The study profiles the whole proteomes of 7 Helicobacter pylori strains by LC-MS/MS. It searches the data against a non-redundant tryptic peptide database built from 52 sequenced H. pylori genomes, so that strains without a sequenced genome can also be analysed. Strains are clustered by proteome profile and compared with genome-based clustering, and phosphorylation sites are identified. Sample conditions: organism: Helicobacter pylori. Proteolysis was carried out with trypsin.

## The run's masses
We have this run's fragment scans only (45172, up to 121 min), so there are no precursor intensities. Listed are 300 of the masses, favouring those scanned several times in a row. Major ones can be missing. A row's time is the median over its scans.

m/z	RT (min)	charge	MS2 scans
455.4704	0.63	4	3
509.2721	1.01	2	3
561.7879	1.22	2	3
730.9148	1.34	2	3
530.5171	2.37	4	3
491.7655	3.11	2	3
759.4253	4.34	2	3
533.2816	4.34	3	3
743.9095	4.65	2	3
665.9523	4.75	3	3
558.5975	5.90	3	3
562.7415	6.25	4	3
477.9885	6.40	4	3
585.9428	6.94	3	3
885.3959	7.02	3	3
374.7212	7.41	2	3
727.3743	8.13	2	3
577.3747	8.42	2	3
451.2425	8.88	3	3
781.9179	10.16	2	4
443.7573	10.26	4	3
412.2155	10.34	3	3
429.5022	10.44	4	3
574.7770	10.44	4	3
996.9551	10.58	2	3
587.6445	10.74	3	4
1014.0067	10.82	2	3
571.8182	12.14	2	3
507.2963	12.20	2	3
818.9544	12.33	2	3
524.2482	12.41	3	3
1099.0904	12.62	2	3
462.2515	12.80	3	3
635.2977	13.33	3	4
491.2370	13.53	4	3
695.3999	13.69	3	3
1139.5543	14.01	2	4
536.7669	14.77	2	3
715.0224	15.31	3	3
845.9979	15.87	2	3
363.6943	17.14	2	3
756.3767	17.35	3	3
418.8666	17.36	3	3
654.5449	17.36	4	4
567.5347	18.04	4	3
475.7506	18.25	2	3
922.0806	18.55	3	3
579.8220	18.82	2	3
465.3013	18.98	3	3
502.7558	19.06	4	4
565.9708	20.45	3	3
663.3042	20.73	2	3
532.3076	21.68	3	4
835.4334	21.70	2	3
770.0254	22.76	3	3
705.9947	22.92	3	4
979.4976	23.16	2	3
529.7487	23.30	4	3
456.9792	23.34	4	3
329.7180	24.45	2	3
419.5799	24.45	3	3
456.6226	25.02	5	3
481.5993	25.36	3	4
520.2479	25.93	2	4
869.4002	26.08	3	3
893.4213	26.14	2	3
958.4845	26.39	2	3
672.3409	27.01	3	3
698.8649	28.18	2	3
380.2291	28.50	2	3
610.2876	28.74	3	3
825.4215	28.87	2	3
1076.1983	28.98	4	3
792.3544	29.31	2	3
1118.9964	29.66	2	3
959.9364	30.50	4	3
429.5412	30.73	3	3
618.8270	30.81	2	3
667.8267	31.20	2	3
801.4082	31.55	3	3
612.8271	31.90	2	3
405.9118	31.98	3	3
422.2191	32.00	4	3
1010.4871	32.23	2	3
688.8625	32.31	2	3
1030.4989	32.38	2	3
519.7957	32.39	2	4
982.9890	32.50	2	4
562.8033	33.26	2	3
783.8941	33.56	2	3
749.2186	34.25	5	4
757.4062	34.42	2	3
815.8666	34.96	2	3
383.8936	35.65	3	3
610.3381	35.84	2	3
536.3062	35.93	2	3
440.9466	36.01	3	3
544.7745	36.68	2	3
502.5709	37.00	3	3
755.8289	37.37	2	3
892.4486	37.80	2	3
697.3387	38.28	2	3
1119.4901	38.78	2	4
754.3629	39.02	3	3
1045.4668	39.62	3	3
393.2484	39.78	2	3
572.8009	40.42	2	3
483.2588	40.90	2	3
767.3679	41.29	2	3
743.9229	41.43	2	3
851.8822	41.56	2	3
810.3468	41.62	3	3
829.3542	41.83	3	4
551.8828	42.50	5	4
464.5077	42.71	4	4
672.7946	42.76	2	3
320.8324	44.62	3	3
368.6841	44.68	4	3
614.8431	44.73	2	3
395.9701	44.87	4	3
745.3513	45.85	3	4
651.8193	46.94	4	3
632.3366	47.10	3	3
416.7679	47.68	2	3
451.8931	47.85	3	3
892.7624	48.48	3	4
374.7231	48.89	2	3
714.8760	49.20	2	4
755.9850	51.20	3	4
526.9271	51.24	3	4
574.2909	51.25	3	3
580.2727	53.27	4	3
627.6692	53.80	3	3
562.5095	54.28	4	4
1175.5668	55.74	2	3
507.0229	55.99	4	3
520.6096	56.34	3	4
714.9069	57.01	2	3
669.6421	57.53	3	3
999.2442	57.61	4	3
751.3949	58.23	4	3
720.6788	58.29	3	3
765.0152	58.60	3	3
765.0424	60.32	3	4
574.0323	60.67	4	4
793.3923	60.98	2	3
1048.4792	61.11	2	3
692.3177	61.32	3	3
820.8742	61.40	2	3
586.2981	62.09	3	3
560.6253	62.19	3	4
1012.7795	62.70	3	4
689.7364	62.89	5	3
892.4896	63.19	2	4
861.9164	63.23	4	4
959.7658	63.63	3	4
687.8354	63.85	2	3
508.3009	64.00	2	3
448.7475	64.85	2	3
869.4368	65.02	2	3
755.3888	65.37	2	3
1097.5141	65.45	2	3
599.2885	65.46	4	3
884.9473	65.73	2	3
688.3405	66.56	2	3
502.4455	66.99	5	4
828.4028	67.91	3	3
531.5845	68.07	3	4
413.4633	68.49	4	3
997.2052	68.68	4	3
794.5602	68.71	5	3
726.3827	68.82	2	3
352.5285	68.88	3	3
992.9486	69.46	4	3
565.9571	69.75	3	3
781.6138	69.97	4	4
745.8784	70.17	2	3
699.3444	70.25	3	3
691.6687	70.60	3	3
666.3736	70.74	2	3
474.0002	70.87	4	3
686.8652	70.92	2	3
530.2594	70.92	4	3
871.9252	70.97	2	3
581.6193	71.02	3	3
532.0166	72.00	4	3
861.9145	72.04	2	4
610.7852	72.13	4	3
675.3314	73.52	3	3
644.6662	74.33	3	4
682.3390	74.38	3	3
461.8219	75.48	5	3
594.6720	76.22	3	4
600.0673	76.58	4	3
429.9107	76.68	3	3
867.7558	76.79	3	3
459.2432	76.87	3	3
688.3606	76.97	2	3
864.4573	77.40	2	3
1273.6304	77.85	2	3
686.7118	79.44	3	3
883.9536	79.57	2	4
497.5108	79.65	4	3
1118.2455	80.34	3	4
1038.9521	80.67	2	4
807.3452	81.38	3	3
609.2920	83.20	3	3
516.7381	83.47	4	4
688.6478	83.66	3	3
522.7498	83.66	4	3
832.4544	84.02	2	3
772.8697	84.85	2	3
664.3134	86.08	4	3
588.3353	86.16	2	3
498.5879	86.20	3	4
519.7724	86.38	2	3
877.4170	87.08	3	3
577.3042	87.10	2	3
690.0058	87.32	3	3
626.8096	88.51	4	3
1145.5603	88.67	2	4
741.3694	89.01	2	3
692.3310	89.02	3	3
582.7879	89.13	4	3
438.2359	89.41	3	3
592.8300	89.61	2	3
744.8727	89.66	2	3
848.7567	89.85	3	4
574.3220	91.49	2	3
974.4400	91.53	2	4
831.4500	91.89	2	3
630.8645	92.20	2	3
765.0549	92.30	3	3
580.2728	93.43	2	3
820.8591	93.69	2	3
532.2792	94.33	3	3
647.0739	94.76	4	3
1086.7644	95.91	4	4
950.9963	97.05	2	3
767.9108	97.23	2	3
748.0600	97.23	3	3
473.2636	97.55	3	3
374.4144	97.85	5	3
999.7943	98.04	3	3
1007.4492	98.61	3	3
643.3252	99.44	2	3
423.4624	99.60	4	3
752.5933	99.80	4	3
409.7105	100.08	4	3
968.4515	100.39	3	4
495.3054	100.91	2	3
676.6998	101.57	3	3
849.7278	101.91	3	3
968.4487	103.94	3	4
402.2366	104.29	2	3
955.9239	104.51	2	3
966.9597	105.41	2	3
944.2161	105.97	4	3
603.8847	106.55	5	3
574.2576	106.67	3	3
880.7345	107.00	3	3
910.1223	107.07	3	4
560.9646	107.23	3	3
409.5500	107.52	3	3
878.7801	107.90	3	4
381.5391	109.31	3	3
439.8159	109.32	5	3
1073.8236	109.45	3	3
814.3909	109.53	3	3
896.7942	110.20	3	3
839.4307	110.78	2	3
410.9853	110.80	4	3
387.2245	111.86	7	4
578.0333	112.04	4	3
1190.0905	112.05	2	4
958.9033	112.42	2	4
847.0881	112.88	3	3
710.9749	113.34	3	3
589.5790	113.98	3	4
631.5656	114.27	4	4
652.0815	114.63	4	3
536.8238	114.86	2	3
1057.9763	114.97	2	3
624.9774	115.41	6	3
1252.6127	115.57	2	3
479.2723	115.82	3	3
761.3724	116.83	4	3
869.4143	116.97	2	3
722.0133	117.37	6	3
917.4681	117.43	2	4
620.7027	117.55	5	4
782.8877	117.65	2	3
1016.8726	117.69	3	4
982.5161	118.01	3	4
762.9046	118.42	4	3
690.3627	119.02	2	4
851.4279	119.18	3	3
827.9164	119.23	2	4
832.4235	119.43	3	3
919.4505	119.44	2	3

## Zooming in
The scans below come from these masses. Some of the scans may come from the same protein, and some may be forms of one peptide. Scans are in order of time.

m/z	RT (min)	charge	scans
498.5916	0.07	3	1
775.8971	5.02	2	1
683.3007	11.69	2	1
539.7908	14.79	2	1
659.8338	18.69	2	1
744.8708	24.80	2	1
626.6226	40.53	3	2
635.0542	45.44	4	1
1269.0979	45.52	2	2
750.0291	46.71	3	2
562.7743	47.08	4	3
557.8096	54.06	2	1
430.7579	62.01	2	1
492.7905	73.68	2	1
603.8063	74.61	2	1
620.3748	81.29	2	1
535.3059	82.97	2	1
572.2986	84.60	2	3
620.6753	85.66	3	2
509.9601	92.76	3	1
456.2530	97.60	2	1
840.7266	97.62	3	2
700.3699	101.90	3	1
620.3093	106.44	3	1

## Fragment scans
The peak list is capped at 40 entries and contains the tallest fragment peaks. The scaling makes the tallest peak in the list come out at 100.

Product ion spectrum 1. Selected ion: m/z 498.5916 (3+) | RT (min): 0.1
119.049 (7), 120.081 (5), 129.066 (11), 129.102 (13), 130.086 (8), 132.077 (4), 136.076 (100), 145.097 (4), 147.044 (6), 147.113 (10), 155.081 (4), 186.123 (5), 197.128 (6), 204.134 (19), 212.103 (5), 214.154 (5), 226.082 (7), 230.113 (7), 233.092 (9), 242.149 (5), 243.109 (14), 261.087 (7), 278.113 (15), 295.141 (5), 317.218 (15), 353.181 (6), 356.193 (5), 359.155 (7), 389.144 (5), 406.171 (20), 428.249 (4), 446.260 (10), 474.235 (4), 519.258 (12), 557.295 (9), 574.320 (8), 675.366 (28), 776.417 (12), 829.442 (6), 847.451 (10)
Matched peaks: 147.11 (y1) | 204.13 (y2) | 317.22 (y3) | 446.26 (y4) | 574.32 (y5) | 675.37 (y6) | 776.42 (y7) | 847.45 (y8) | 278.11 (b2) | 406.17 (b3) | 519.26 (b4) | 129.10 (y1-18) | 130.09 (y1-17) | 186.12 (y2-18) | 428.25 (y4-18) | 557.30 (y5-17) | 829.44 (y8-18) | 261.09 (b2-17) | 389.14 (b3-17) | 212.10 (int TQ-18) | 214.15 (int QL-28) | 230.11 (int TQ) | 242.15 (int QL) | 243.11 (int NQ) | 356.19 (int NQL) | 359.16 (int TQE) | 136.08 (immonium Y)
Top candidate: YNQLQATTQELGK
ID confidence: confident
Lower-ranked matches: n/a

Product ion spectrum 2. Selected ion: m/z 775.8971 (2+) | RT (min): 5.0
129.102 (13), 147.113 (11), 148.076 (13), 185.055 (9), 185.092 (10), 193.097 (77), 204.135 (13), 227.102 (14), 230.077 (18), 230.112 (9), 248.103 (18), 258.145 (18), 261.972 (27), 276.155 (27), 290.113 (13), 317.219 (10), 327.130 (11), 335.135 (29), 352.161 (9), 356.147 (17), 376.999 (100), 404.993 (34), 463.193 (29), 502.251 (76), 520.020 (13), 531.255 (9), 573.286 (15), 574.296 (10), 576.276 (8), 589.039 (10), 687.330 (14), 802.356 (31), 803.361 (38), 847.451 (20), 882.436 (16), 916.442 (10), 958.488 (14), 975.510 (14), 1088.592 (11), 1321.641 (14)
Against scan 1, the neutral mass is about 57.03 Da heavier. Recurring here: that scan's y1, y2, y3 and y8. Shifted by that mass: that scan's b2 to 335.14, b3 to 463.19, b4 to 576.28.
Matched peaks: 147.11 (y1) | 204.14 (y2) | 317.22 (y3) | 847.45 (y8) | 975.51 (y9) | 1088.59 (y10) | 335.14 (b2) | 463.19 (b3) | 576.28 (b4) | 129.10 (y1-18) | 958.49 (y9-17) | 193.10 (a1)
Top candidate: (cam)-YNQLQATTQELGK
ID confidence: leaning
Lower-ranked matches: n/a

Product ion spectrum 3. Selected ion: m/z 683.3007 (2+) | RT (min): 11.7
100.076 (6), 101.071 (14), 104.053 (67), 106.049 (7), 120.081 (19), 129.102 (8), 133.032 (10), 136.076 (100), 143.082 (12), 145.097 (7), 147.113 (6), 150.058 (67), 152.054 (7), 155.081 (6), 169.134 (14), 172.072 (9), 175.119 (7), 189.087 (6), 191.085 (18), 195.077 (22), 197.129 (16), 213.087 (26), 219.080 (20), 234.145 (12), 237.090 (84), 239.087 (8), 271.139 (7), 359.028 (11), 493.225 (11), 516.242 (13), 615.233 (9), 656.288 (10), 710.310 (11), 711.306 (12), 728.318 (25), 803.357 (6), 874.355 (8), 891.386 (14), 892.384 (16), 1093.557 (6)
Matched peaks: 147.11 (y1) | 234.15 (y2) | 493.23 (y5) | 656.29 (y6) | 803.36 (y7) | 710.31 (b6) | 129.10 (y1-18) | 155.08 (b2-18) | 145.10 (a2) | 101.07 (immonium Q) | 120.08 (immonium F) | 136.08 (immonium Y)
Top candidate: ATQDFFYGSDSK
ID confidence: fairly confident
Lower-ranked matches: n/a

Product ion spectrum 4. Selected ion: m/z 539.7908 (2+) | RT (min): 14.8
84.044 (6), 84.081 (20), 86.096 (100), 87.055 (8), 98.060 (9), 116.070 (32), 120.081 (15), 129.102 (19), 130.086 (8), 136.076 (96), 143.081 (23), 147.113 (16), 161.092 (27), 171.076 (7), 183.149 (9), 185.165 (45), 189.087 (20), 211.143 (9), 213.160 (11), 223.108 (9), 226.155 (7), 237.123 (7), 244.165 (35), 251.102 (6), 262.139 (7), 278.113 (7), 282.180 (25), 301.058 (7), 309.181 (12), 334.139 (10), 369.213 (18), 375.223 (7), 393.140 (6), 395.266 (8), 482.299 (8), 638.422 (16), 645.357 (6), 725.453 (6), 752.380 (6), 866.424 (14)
Matched peaks: 147.11 (y1) | 262.14 (y2) | 375.22 (y3) | 752.38 (y6) | 866.42 (y7) | 213.16 (b2) | 129.10 (y1-18) | 130.09 (y1-17) | 185.17 (a2) | 278.11 (int NY) | 393.14 (int NYD) | 84.08 (immonium K-17) | 86.10 (immonium L/I) | 87.06 (immonium N) | 136.08 (immonium Y)
Top candidate: VLNYDVIDK
ID confidence: confident
Lower-ranked matches: n/a

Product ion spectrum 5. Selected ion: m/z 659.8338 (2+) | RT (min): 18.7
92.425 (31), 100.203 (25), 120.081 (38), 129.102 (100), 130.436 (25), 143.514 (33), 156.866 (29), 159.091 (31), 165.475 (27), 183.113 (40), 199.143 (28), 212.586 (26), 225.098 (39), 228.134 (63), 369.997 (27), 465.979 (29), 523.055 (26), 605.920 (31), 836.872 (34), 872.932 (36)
Matched peaks: none
Top candidate: unassigned

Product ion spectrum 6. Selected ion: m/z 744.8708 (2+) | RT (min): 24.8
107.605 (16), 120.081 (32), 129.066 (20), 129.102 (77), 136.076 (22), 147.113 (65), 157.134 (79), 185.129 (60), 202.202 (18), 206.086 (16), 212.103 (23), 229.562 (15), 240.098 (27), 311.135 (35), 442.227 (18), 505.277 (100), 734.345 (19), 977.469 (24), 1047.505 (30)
Matched peaks: 147.11 (y1) | 505.28 (y4) | 734.35 (y6) | 1047.51 (y9) | 185.13 (b2) | 442.23 (b4) | 129.10 (y1-18) | 157.13 (a2) | 212.10 (int PN) | 120.08 (immonium F)
Top candidate: AIEQALENDPNFK
ID confidence: fairly confident
Lower-ranked matches: n/a

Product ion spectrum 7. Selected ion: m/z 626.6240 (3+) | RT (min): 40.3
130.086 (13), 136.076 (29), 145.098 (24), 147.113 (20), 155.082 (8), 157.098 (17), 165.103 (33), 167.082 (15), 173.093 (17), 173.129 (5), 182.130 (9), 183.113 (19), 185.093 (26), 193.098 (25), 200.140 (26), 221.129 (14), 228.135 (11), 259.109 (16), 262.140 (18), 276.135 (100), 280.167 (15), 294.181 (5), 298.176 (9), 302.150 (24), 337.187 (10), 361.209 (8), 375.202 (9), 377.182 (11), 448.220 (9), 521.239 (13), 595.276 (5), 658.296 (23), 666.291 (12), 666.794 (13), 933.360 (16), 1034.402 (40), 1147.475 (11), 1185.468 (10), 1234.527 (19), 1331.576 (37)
Matched peaks: 147.11 (y1) | 262.14 (y2) | 361.21 (y3) | 521.24 (y4) | 658.30 (y5) | 933.36 (y7) | 1034.40 (y8) | 1234.53 (y10) | 1331.58 (y11) | 666.29 (y11^2) | 173.09 (b2) | 448.22 (b4) | 130.09 (y1-17) | 155.08 (b2-18) | 302.15 (b3-18) | 145.10 (a2) | 157.10 (int PS-28) | 167.08 (int PS-18) | 185.09 (int PS) | 200.14 (int QV-28) | 228.14 (int QV) | 276.14 (int FQ) | 280.17 (int PSI-18) | 298.18 (int PSI) | 375.20 (int FQV) | 377.18 (int TFQ) | 666.79 (y11^2 13C)
Top candidate: ATFQVPSITC(cam)N(deam)HC(cam)VDK
ID confidence: confident
Lower-ranked matches: n/a

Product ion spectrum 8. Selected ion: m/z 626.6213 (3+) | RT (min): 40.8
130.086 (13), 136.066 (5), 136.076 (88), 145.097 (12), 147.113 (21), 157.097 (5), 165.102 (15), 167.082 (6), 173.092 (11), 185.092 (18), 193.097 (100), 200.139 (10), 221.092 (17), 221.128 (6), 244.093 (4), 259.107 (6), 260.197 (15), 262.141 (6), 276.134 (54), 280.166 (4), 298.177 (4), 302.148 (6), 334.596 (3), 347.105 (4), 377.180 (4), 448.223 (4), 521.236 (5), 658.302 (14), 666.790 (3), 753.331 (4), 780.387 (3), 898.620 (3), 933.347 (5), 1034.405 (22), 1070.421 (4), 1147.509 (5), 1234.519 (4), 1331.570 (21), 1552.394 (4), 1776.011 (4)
Same precursor as scan 7. Recurring here: scan 7's y1, y2, y4, y5, y7, y8, y10 and y11.
Matched peaks: 147.11 (y1) | 262.14 (y2) | 521.24 (y4) | 658.30 (y5) | 933.35 (y7) | 1034.41 (y8) | 1147.51 (y9) | 1234.52 (y10) | 1331.57 (y11) | 173.09 (b2) | 448.22 (b4) | 130.09 (y1-17) | 302.15 (b3-18) | 145.10 (a2) | 280.17 (int PSI-18) | 298.18 (int PSI) | 377.18 (int TFQ)
Top candidate: ATFQVPSITC(cam)N(deam)HC(cam)VDK
ID confidence: confident
Lower-ranked matches: n/a

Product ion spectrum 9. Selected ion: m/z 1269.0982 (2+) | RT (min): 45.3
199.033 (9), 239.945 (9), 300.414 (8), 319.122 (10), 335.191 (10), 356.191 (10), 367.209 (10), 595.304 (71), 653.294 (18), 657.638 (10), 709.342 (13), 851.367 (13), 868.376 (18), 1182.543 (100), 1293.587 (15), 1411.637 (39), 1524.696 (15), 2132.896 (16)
Matched peaks: 335.19 (y3) | 595.30 (y5) | 709.34 (y6) | 1182.54 (y10) | 1411.64 (y12) | 356.19 (b3) | 868.38 (b8-17)
Top candidate: QLNANENTQITQPDNFNPYTSK
ID confidence: fairly confident
Lower-ranked matches: n/a

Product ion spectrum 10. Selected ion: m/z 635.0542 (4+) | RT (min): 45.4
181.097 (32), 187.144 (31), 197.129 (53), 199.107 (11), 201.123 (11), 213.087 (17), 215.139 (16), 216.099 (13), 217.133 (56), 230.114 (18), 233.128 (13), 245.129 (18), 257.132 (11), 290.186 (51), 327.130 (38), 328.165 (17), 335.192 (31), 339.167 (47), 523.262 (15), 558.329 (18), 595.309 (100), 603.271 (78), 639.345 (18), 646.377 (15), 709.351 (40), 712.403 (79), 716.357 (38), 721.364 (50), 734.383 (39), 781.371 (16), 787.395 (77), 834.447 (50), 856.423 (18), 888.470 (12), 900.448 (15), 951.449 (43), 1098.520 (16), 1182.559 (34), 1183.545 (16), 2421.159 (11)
Same neutral mass as scan 9, in a different charge state and at about the same time. Shared peaks include that scan's y3, y5 and y6.
Matched peaks: 335.19 (y3) | 595.31 (y5) | 709.35 (y6) | 856.42 (y7) | 339.17 (b3-17) | 523.26 (b5-18) | 327.13 (int PDN)
Top candidate: QLNANENTQITQPDNFNPYTSK
ID confidence: tentative
Lower-ranked matches: n/a

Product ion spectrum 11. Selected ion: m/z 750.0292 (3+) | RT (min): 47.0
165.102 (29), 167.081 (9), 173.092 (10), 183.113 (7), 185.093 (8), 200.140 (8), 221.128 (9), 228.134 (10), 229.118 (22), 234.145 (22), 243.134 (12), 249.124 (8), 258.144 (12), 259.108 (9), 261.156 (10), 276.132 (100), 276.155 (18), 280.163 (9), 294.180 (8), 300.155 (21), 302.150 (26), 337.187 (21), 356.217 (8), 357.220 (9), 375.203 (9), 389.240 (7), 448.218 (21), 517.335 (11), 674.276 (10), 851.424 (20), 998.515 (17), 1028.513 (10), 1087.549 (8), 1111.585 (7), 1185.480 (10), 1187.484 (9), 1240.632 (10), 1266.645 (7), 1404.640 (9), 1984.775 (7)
Against scan 7, this peptide measures about 370.22 Da heavier. Recurring here: scan 7's b2 and b4. Moved by the same mass: that scan's y1 to 517.34 (y4 here), y5 to 1028.51 (y8 here).
Matched peaks: 276.16 (y2) | 389.24 (y3) | 517.34 (y4) | 1028.51 (y8) | 173.09 (b2) | 448.22 (b4) | 258.14 (y2-18) | 302.15 (b3-18) | 375.20 (int FQV) | 674.28 (int PSITC(cam)N(deam))
Top candidate: ATFQVPSITC(cam)N(deam)HC(cam)VDKIEK
ID confidence: fairly confident
Lower-ranked matches: n/a

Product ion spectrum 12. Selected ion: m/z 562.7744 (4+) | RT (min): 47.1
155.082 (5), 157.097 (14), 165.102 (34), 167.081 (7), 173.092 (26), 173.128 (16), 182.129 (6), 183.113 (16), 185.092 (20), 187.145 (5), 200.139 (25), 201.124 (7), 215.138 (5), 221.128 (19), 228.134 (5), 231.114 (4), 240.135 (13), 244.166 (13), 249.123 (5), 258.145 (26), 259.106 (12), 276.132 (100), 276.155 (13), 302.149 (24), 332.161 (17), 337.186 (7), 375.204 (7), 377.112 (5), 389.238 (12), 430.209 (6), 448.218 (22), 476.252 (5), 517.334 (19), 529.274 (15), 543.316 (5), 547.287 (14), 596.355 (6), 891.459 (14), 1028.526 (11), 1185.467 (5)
Same neutral mass as scan 11, at another charge and at about the same time. Shared peaks include that scan's b2, b4, y2, y3, y4 and y8.
Matched peaks: 276.16 (y2) | 389.24 (y3) | 517.33 (y4) | 891.46 (y7) | 1028.53 (y8) | 173.09 (b2) | 448.22 (b4) | 547.29 (b5) | 258.15 (y2-18) | 155.08 (b2-18) | 302.15 (b3-18) | 430.21 (b4-18) | 529.27 (b5-18) | 375.20 (int FQV) | 377.11 (int TC(cam)N(deam)) | 476.25 (int TFQV)
Top candidate: ATFQVPSITC(cam)N(deam)HC(cam)VDKIEK
ID confidence: fairly confident
Lower-ranked matches: n/a

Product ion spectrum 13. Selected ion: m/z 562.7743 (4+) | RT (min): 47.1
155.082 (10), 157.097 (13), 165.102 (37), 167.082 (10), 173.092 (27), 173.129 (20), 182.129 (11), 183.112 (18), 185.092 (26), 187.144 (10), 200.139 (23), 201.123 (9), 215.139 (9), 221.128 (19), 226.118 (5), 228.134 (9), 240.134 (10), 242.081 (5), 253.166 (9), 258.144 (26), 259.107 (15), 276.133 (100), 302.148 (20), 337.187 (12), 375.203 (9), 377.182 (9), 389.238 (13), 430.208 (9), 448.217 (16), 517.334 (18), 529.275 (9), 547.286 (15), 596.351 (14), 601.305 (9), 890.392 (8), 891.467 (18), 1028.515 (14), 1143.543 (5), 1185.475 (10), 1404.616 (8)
The same precursor as scan 12 and at about the same time. Recurring here: that scan's b2, b4, b5, y3, y4 and y8.
Matched peaks: 389.24 (y3) | 517.33 (y4) | 1028.52 (y8) | 1143.54 (y9) | 1404.62 (y11) | 173.09 (b2) | 448.22 (b4) | 547.29 (b5) | 258.14 (y2-18) | 155.08 (b2-18) | 302.15 (b3-18) | 430.21 (b4-18) | 529.28 (b5-18) | 375.20 (int FQV) | 377.18 (int TFQ)
Top candidate: ATFQVPSITC(cam)N(deam)HC(cam)VDKIEK
ID confidence: confident
Lower-ranked matches: n/a

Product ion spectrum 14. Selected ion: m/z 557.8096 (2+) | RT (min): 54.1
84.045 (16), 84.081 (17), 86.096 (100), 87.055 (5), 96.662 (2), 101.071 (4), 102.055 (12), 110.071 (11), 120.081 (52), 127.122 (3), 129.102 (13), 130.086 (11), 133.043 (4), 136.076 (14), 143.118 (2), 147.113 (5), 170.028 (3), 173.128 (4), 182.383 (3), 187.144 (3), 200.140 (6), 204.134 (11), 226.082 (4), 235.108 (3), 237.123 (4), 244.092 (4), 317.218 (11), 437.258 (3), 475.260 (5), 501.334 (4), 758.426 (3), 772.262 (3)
Matched peaks: none
Top candidate: no confident match

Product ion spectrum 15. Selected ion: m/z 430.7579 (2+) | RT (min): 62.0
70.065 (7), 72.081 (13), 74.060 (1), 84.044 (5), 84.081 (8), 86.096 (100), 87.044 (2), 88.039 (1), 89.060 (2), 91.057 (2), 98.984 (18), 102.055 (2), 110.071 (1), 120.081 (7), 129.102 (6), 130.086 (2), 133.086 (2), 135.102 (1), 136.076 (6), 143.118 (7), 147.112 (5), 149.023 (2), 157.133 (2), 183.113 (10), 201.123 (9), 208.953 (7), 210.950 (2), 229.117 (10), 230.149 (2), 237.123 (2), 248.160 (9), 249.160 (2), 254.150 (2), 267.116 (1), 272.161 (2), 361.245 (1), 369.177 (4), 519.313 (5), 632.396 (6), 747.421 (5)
Matched peaks: 147.11 (y1) | 248.16 (y2) | 361.25 (y3) | 519.31 (y5) | 632.40 (y6) | 747.42 (y7) | 229.12 (b2) | 129.10 (y1-18) | 130.09 (y1-17) | 230.15 (y2-18) | 201.12 (a2) | 254.15 (int LSA-18) | 272.16 (int LSA) | 74.06 (immonium T) | 84.08 (immonium K-17) | 86.10 (immonium L/I) | 88.04 (immonium D)
Top candidate: LDLSALTK
ID confidence: confident
Lower-ranked matches: n/a

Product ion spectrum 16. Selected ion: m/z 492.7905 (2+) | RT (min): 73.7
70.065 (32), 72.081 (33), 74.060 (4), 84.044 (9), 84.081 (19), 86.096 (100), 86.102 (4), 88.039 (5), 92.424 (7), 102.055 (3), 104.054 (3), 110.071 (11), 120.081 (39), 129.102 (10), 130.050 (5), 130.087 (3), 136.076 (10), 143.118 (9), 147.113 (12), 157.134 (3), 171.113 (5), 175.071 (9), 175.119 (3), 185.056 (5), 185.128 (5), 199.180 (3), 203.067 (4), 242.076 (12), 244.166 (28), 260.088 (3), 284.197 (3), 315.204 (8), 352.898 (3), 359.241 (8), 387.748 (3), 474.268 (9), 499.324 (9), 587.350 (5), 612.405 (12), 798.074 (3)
Matched peaks: 147.11 (y1) | 244.17 (y2) | 315.20 (y3) | 499.32 (y5) | 612.41 (y6) | 203.07 (b2) | 260.09 (b3) | 129.10 (y1-18) | 130.09 (y1-17) | 185.06 (b2-18) | 242.08 (b3-18) | 88.04 (a1) | 175.07 (a2) | 143.12 (int GL-28) | 157.13 (int LA-28) | 171.11 (int GL) | 185.13 (int LA) | 284.20 (int GLL) | 70.07 (immonium P) | 84.08 (immonium K-17) | 86.10 (immonium L/I)
Top candidate: DSGLLALAPK
ID confidence: confident
Lower-ranked matches: n/a

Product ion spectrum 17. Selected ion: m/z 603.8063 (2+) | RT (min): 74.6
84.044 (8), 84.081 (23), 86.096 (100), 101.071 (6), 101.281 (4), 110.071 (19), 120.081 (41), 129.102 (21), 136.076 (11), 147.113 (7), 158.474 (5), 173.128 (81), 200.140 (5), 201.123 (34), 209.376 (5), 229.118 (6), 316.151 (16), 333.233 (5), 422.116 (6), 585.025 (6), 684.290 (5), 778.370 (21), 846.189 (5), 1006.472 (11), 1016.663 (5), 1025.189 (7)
Matched peaks: 147.11 (y1) | 778.37 (y7) | 1006.47 (y9) | 201.12 (b2) | 316.15 (b3) | 129.10 (y1-18) | 173.13 (a2) | 229.12 (int LD) | 84.08 (immonium K-17) | 86.10 (immonium L/I)
Top candidate: SLDIDSLNAMK
ID confidence: fairly confident
Lower-ranked matches: n/a

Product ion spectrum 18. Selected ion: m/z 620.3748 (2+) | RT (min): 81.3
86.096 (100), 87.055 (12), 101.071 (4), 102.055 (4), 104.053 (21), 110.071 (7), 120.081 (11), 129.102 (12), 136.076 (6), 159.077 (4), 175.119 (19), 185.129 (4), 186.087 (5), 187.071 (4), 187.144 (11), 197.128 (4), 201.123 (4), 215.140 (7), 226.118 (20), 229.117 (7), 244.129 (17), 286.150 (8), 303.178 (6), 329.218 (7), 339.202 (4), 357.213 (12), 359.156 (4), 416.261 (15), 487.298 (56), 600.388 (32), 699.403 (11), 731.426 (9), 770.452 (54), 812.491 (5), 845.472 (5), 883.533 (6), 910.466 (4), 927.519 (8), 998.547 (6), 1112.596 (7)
Matched peaks: 175.12 (y1) | 770.45 (y7) | 883.53 (y8) | 244.13 (b3) | 357.21 (b4) | 226.12 (b3-18) | 339.20 (b4-18) | 329.22 (a4) | 185.13 (int AL) | 186.09 (int NA) | 86.10 (immonium L/I) | 87.06 (immonium N)
Top candidate: GSVLIPSNALIR
ID confidence: fairly confident
Lower-ranked matches: n/a

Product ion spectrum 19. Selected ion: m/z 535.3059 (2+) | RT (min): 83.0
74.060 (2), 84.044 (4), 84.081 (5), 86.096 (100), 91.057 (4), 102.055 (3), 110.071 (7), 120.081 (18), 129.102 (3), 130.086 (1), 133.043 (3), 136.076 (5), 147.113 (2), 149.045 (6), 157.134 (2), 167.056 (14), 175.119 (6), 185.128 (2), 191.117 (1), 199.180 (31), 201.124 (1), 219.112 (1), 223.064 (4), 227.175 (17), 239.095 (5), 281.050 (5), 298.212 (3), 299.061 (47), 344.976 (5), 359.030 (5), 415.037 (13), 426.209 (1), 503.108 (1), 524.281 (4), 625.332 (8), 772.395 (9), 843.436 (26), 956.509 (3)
Matched peaks: 175.12 (y1) | 524.28 (y4) | 625.33 (y5) | 772.40 (y6) | 843.44 (y7) | 227.18 (b2) | 298.21 (b3) | 199.18 (a2) | 157.13 (int LA-28) | 185.13 (int LA) | 191.12 (int AF-28) | 219.11 (int AF) | 74.06 (immonium T) | 86.10 (immonium L/I) | 120.08 (immonium F) | 136.08 (immonium Y)
Top candidate: ILAFTSYVR
ID confidence: confident
Lower-ranked matches: n/a

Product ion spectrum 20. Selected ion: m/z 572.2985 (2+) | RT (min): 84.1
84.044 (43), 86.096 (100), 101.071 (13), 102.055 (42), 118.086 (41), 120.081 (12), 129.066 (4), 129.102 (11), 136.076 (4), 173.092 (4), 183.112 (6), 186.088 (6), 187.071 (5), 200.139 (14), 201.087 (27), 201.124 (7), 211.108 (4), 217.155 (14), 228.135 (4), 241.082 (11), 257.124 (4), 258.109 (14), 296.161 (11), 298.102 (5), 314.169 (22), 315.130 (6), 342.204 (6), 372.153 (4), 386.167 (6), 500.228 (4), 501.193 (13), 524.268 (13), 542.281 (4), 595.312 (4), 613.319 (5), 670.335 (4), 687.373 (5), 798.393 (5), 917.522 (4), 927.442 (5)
Matched peaks: 118.09 (y1) | 217.16 (y2) | 201.09 (b2) | 314.17 (b3) | 542.28 (b5) | 613.32 (b6) | 670.34 (b7) | 798.39 (b8) | 927.44 (b9) | 296.16 (b3-18) | 524.27 (b5-18) | 595.31 (b6-18) | 102.06 (a1) | 173.09 (a2) | 129.07 (int AG) | 186.09 (int GQ) | 187.07 (int DA) | 257.12 (int AGQ) | 258.11 (int QE) | 315.13 (int GQE) | 342.20 (int LLD) | 372.15 (int DAGQ) | 386.17 (int AGQE) | 84.04 (immonium E-18) | 86.10 (immonium L/I) | 101.07 (immonium Q)
Top candidate: EALLDAGQEVV
ID confidence: confident
Lower-ranked matches: n/a

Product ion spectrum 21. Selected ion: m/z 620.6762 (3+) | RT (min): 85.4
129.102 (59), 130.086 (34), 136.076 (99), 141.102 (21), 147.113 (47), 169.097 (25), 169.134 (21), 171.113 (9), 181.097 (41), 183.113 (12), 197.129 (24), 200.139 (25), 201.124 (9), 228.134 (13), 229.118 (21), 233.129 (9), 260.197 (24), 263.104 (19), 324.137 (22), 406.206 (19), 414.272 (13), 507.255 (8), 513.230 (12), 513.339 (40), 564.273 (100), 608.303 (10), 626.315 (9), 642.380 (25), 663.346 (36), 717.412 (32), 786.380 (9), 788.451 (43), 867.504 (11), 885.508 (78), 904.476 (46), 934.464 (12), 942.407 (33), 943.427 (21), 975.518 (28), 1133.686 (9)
Matched peaks: 147.11 (y1) | 260.20 (y2) | 717.41 (y6) | 788.45 (y7) | 885.51 (y8) | 414.27 (b4) | 513.34 (b5) | 642.38 (b6) | 904.48 (b8) | 975.52 (b9) | 129.10 (y1-18) | 130.09 (y1-17) | 513.23 (int PATQD) | 626.32 (int PATQDL)
Top candidate: KSVVVEFDAPATQDLIK
ID confidence: confident
Lower-ranked matches: n/a

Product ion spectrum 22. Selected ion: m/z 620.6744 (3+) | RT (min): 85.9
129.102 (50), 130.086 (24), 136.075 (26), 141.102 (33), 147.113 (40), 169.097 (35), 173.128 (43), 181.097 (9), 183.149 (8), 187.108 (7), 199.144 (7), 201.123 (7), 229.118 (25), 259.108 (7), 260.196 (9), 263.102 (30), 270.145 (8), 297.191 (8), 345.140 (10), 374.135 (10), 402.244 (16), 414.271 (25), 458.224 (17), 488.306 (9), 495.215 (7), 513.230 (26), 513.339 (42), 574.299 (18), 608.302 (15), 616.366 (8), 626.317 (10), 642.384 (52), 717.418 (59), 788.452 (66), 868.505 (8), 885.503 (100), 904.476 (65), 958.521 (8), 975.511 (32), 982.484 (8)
The same precursor as scan 21. Recurring here: that scan's b6, b8, b9, y1, y2, y6, y7 and y8.
Matched peaks: 147.11 (y1) | 260.20 (y2) | 488.31 (y4) | 616.37 (y5) | 717.42 (y6) | 788.45 (y7) | 885.50 (y8) | 414.27 (b4) | 513.34 (b5) | 642.38 (b6) | 904.48 (b8) | 975.51 (b9) | 129.10 (y1-18) | 130.09 (y1-17) | 297.19 (b3-18) | 141.10 (int AP-28) | 169.10 (int AP) | 187.11 (int SV) | 199.14 (int VV) | 201.12 (int VE-28) | 229.12 (int VE) | 263.10 (int FD) | 270.15 (int PAT) | 345.14 (int TQD) | 458.22 (int TQDL) | 513.23 (int PATQD) | 626.32 (int PATQDL)
Top candidate: KSVVVEFDAPATQDLIK
ID confidence: confident
Lower-ranked matches: n/a

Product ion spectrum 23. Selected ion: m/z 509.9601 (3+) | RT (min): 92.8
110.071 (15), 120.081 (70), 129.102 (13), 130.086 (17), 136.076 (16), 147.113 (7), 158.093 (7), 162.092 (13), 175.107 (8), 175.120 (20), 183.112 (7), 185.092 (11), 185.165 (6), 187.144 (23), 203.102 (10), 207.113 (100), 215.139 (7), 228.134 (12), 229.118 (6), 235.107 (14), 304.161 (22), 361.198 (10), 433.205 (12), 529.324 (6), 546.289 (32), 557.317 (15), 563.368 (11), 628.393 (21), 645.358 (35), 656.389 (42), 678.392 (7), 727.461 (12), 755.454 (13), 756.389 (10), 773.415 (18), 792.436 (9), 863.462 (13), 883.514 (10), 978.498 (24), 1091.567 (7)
Matched peaks: 175.12 (y1) | 304.16 (y2) | 433.21 (y3) | 546.29 (y4) | 645.36 (y5) | 773.42 (y6) | 361.20 (b3) | 557.32 (b5) | 656.39 (b6) | 755.45 (b7) | 883.51 (b8) | 158.09 (y1-17) | 756.39 (y6-17) | 529.32 (a5) | 628.39 (a6) | 727.46 (a7) | 228.13 (int VQ) | 120.08 (immonium F)
Top candidate: GFRPVVVQVLEER
ID confidence: confident
Lower-ranked matches: n/a

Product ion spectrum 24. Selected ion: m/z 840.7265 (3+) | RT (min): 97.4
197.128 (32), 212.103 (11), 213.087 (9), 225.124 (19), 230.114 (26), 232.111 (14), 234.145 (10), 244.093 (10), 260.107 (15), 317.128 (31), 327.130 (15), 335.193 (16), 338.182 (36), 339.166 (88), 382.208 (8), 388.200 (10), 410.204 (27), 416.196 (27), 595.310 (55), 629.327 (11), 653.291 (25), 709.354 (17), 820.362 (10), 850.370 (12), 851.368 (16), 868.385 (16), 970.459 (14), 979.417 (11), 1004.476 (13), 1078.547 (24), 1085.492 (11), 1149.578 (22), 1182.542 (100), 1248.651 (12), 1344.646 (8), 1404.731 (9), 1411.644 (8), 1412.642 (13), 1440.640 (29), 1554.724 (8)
Relative to scan 9, the neutral mass is about 17.02 Da lighter. Shared peaks include that scan's y3, y5, y6, y10 and y12. Shifted by that mass: that scan's b3 to 339.17.
Matched peaks: 234.15 (y2) | 335.19 (y3) | 595.31 (y5) | 709.35 (y6) | 970.46 (y8) | 1085.49 (y9) | 1182.54 (y10) | 1411.64 (y12) | 225.12 (b2) | 339.17 (b3) | 410.20 (b4) | 653.29 (b6) | 868.39 (b8) | 850.37 (b8-18) | 979.42 (b9-17) | 197.13 (a2) | 382.21 (a4) | 212.10 (int NP) | 213.09 (int PD) | 230.11 (int TQ) | 244.09 (int NE) | 327.13 (int PDN) | 1412.64 (y12 13C)
Top candidate: (pyro)-QLNANENTQITQPDNFNPYTSK
ID confidence: confident
Lower-ranked matches: n/a

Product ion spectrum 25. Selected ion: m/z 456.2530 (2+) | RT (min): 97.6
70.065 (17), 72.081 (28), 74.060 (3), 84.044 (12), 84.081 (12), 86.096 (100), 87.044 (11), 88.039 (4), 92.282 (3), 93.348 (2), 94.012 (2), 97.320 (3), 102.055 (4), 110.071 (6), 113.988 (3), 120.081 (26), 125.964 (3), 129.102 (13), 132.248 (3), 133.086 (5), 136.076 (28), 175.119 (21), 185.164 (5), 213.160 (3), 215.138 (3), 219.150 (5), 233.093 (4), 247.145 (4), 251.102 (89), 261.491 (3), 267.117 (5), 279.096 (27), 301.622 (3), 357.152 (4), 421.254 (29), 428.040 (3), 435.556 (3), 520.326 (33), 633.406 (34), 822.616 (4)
Matched peaks: 175.12 (y1) | 421.25 (y3) | 520.33 (y4) | 633.41 (y5) | 279.10 (b2) | 88.04 (a1) | 251.10 (a2) | 185.16 (int LV-28) | 213.16 (int LV) | 219.15 (int VF-28) | 247.15 (int VF) | 72.08 (immonium V) | 86.10 (immonium L/I) | 120.08 (immonium F) | 136.08 (immonium Y)
Top candidate: DYLVFVR
ID confidence: fairly confident
Lower-ranked matches: n/a

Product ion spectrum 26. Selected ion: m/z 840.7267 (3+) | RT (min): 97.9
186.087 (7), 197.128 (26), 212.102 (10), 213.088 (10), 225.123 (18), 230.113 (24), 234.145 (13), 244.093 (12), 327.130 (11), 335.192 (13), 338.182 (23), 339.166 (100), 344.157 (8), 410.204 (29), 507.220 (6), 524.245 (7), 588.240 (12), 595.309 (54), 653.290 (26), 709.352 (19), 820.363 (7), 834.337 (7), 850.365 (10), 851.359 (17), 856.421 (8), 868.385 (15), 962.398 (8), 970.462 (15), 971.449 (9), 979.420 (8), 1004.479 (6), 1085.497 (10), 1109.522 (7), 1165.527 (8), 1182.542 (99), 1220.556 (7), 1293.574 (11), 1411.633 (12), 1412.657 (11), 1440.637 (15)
The same precursor as scan 24. The peaks in common include scan 24's b8, y2, y3, y5, y6, y8, y9 and y10.
Matched peaks: 234.15 (y2) | 335.19 (y3) | 595.31 (y5) | 709.35 (y6) | 856.42 (y7) | 970.46 (y8) | 1085.50 (y9) | 1182.54 (y10) | 225.12 (b2) | 339.17 (b3) | 410.20 (b4) | 524.25 (b5) | 653.29 (b6) | 868.39 (b8) | 1109.52 (b10) | 1293.57 (y11-17) | 507.22 (b5-17) | 850.37 (b8-18) | 851.36 (b8-17) | 979.42 (b9-17) | 197.13 (a2) | 186.09 (int NA) | 212.10 (int NP) | 213.09 (int PD) | 230.11 (int TQ) | 244.09 (int NE) | 327.13 (int PDN) | 344.16 (int NTQ) | 588.24 (int PDNFN)
Top candidate: (pyro)-QLNANENTQITQPDNFNPYTSK
ID confidence: confident
Lower-ranked matches: n/a

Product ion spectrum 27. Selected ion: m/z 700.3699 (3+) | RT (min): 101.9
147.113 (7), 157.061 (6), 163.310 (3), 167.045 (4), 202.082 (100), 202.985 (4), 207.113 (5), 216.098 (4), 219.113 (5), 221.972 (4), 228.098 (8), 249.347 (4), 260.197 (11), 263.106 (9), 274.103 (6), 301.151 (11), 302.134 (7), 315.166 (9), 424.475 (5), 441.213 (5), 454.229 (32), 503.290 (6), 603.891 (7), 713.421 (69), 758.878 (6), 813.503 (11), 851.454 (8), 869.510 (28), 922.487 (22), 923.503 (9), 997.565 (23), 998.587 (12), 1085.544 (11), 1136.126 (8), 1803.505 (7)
Matched peaks: 147.11 (y1) | 260.20 (y2) | 503.29 (y4) | 713.42 (y6) | 869.51 (y8) | 997.57 (y10) | 202.08 (b2) | 301.15 (b3) | 441.21 (b5-18) | 274.10 (int TGD) | 315.17 (int NVT) | 454.23 (int PIQD)
Top candidate: SNVTGDALSASVGAGVPIQDIK
ID confidence: fairly confident
Lower-ranked matches: n/a

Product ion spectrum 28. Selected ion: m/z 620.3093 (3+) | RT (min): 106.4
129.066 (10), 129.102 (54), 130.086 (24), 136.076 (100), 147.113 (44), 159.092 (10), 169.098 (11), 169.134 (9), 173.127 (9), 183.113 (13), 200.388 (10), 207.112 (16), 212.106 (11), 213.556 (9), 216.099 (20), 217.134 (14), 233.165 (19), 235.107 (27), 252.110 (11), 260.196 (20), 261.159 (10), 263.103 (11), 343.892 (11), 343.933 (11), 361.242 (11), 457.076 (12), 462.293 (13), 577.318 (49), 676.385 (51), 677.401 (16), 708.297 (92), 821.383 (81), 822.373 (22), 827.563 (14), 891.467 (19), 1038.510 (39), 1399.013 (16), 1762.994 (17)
Matched peaks: 147.11 (y1) | 260.20 (y2) | 361.24 (y3) | 462.29 (y4) | 577.32 (y5) | 676.39 (y6) | 891.47 (y8) | 235.11 (b2) | 708.30 (b6) | 821.38 (b7) | 129.10 (y1-18) | 130.09 (y1-17) | 207.11 (a2) | 216.10 (int SQ) | 233.17 (int IF-28) | 261.16 (int IF)
Top candidate: FSSRDDIFSQVDTTLK
ID confidence: confident
Lower-ranked matches: n/a

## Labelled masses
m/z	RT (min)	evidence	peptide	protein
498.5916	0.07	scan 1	YNQLQATTQELGK	SabA N-terminal extracellular adhesion domain-containing protein (A0AAX0RKH3)
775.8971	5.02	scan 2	(cam)-YNQLQATTQELGK (uncertain)	SabA N-terminal extracellular adhesion domain-containing protein (A0AAX0RKH3), if the peptide is right
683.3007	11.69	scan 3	ATQDFFYGSDSK	fliD
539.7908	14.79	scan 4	VLNYDVIDK	fliD
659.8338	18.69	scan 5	unknown	-
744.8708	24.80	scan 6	AIEQALENDPNFK	a variant or close relative of fliD
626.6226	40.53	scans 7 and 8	ATFQVPSITC(cam)N(deam)HC(cam)VDK	copP
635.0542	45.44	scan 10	QLNANENTQITQPDNFNPYTSK (uncertain)	SabA N-terminal extracellular adhesion domain-containing protein (A0AAX0RKH3), if the peptide is right
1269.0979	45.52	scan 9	QLNANENTQITQPDNFNPYTSK	SabA N-terminal extracellular adhesion domain-containing protein (A0AAX0RKH3)
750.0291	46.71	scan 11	ATFQVPSITC(cam)N(deam)HC(cam)VDKIEK	copP
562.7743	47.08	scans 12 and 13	ATFQVPSITC(cam)N(deam)HC(cam)VDKIEK	copP
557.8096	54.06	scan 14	unknown	-
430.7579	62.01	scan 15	LDLSALTK	fliD
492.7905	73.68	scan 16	DSGLLALAPK	Sodium:proton antiporter (A0ABD7CCR9)
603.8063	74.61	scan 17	SLDIDSLNAMK	nuoK
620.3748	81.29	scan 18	GSVLIPSNALIR	Sodium:proton antiporter (A0ABD7CCR9)
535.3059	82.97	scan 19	ILAFTSYVR	Sodium:proton antiporter (A0ABD7CCR9)
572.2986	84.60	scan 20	EALLDAGQEVV	copP
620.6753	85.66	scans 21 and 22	KSVVVEFDAPATQDLIK	copP
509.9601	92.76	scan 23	GFRPVVVQVLEER	Sodium:proton antiporter (A0ABD7CCR9)
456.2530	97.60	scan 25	DYLVFVR	Sodium:proton antiporter (A0ABD7CCR9)
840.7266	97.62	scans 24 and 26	(pyro)-QLNANENTQITQPDNFNPYTSK	SabA N-terminal extracellular adhesion domain-containing protein (A0AAX0RKH3)
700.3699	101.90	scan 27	SNVTGDALSASVGAGVPIQDIK	a variant or close relative of fliD
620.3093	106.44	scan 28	FSSRDDIFSQVDTTLK	fliD

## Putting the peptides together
- Scans 1, 9, 24 and 26: 2 peptides of SabA N-terminal extracellular adhesion domain-containing protein (BB432_01705, A0AAX0RKH3). These scans cover residues 318-339 and 486-498 of its 693 residues. Scans 2 and 10 may belong here too.
- Scans 3, 4, 6, 15, 27 and 28: 6 peptides of Flagellar hook-associated protein 2 (fliD, P96786) or of its close relatives.
- Scans 7, 8, 11, 12, 13, 20, 21 and 22: 4 peptides of COP-associated protein (copP, Q48271). These scans cover residues 3-21 and 39-66 of its 66 residues.
- Scans 16, 18, 19, 23 and 25: 5 peptides of Sodium:proton antiporter (HGK51_04730, A0ABD7CCR9). These scans cover residues 184-193, 199-207, 287-298, 302-308 and 312-324 of its 359 residues.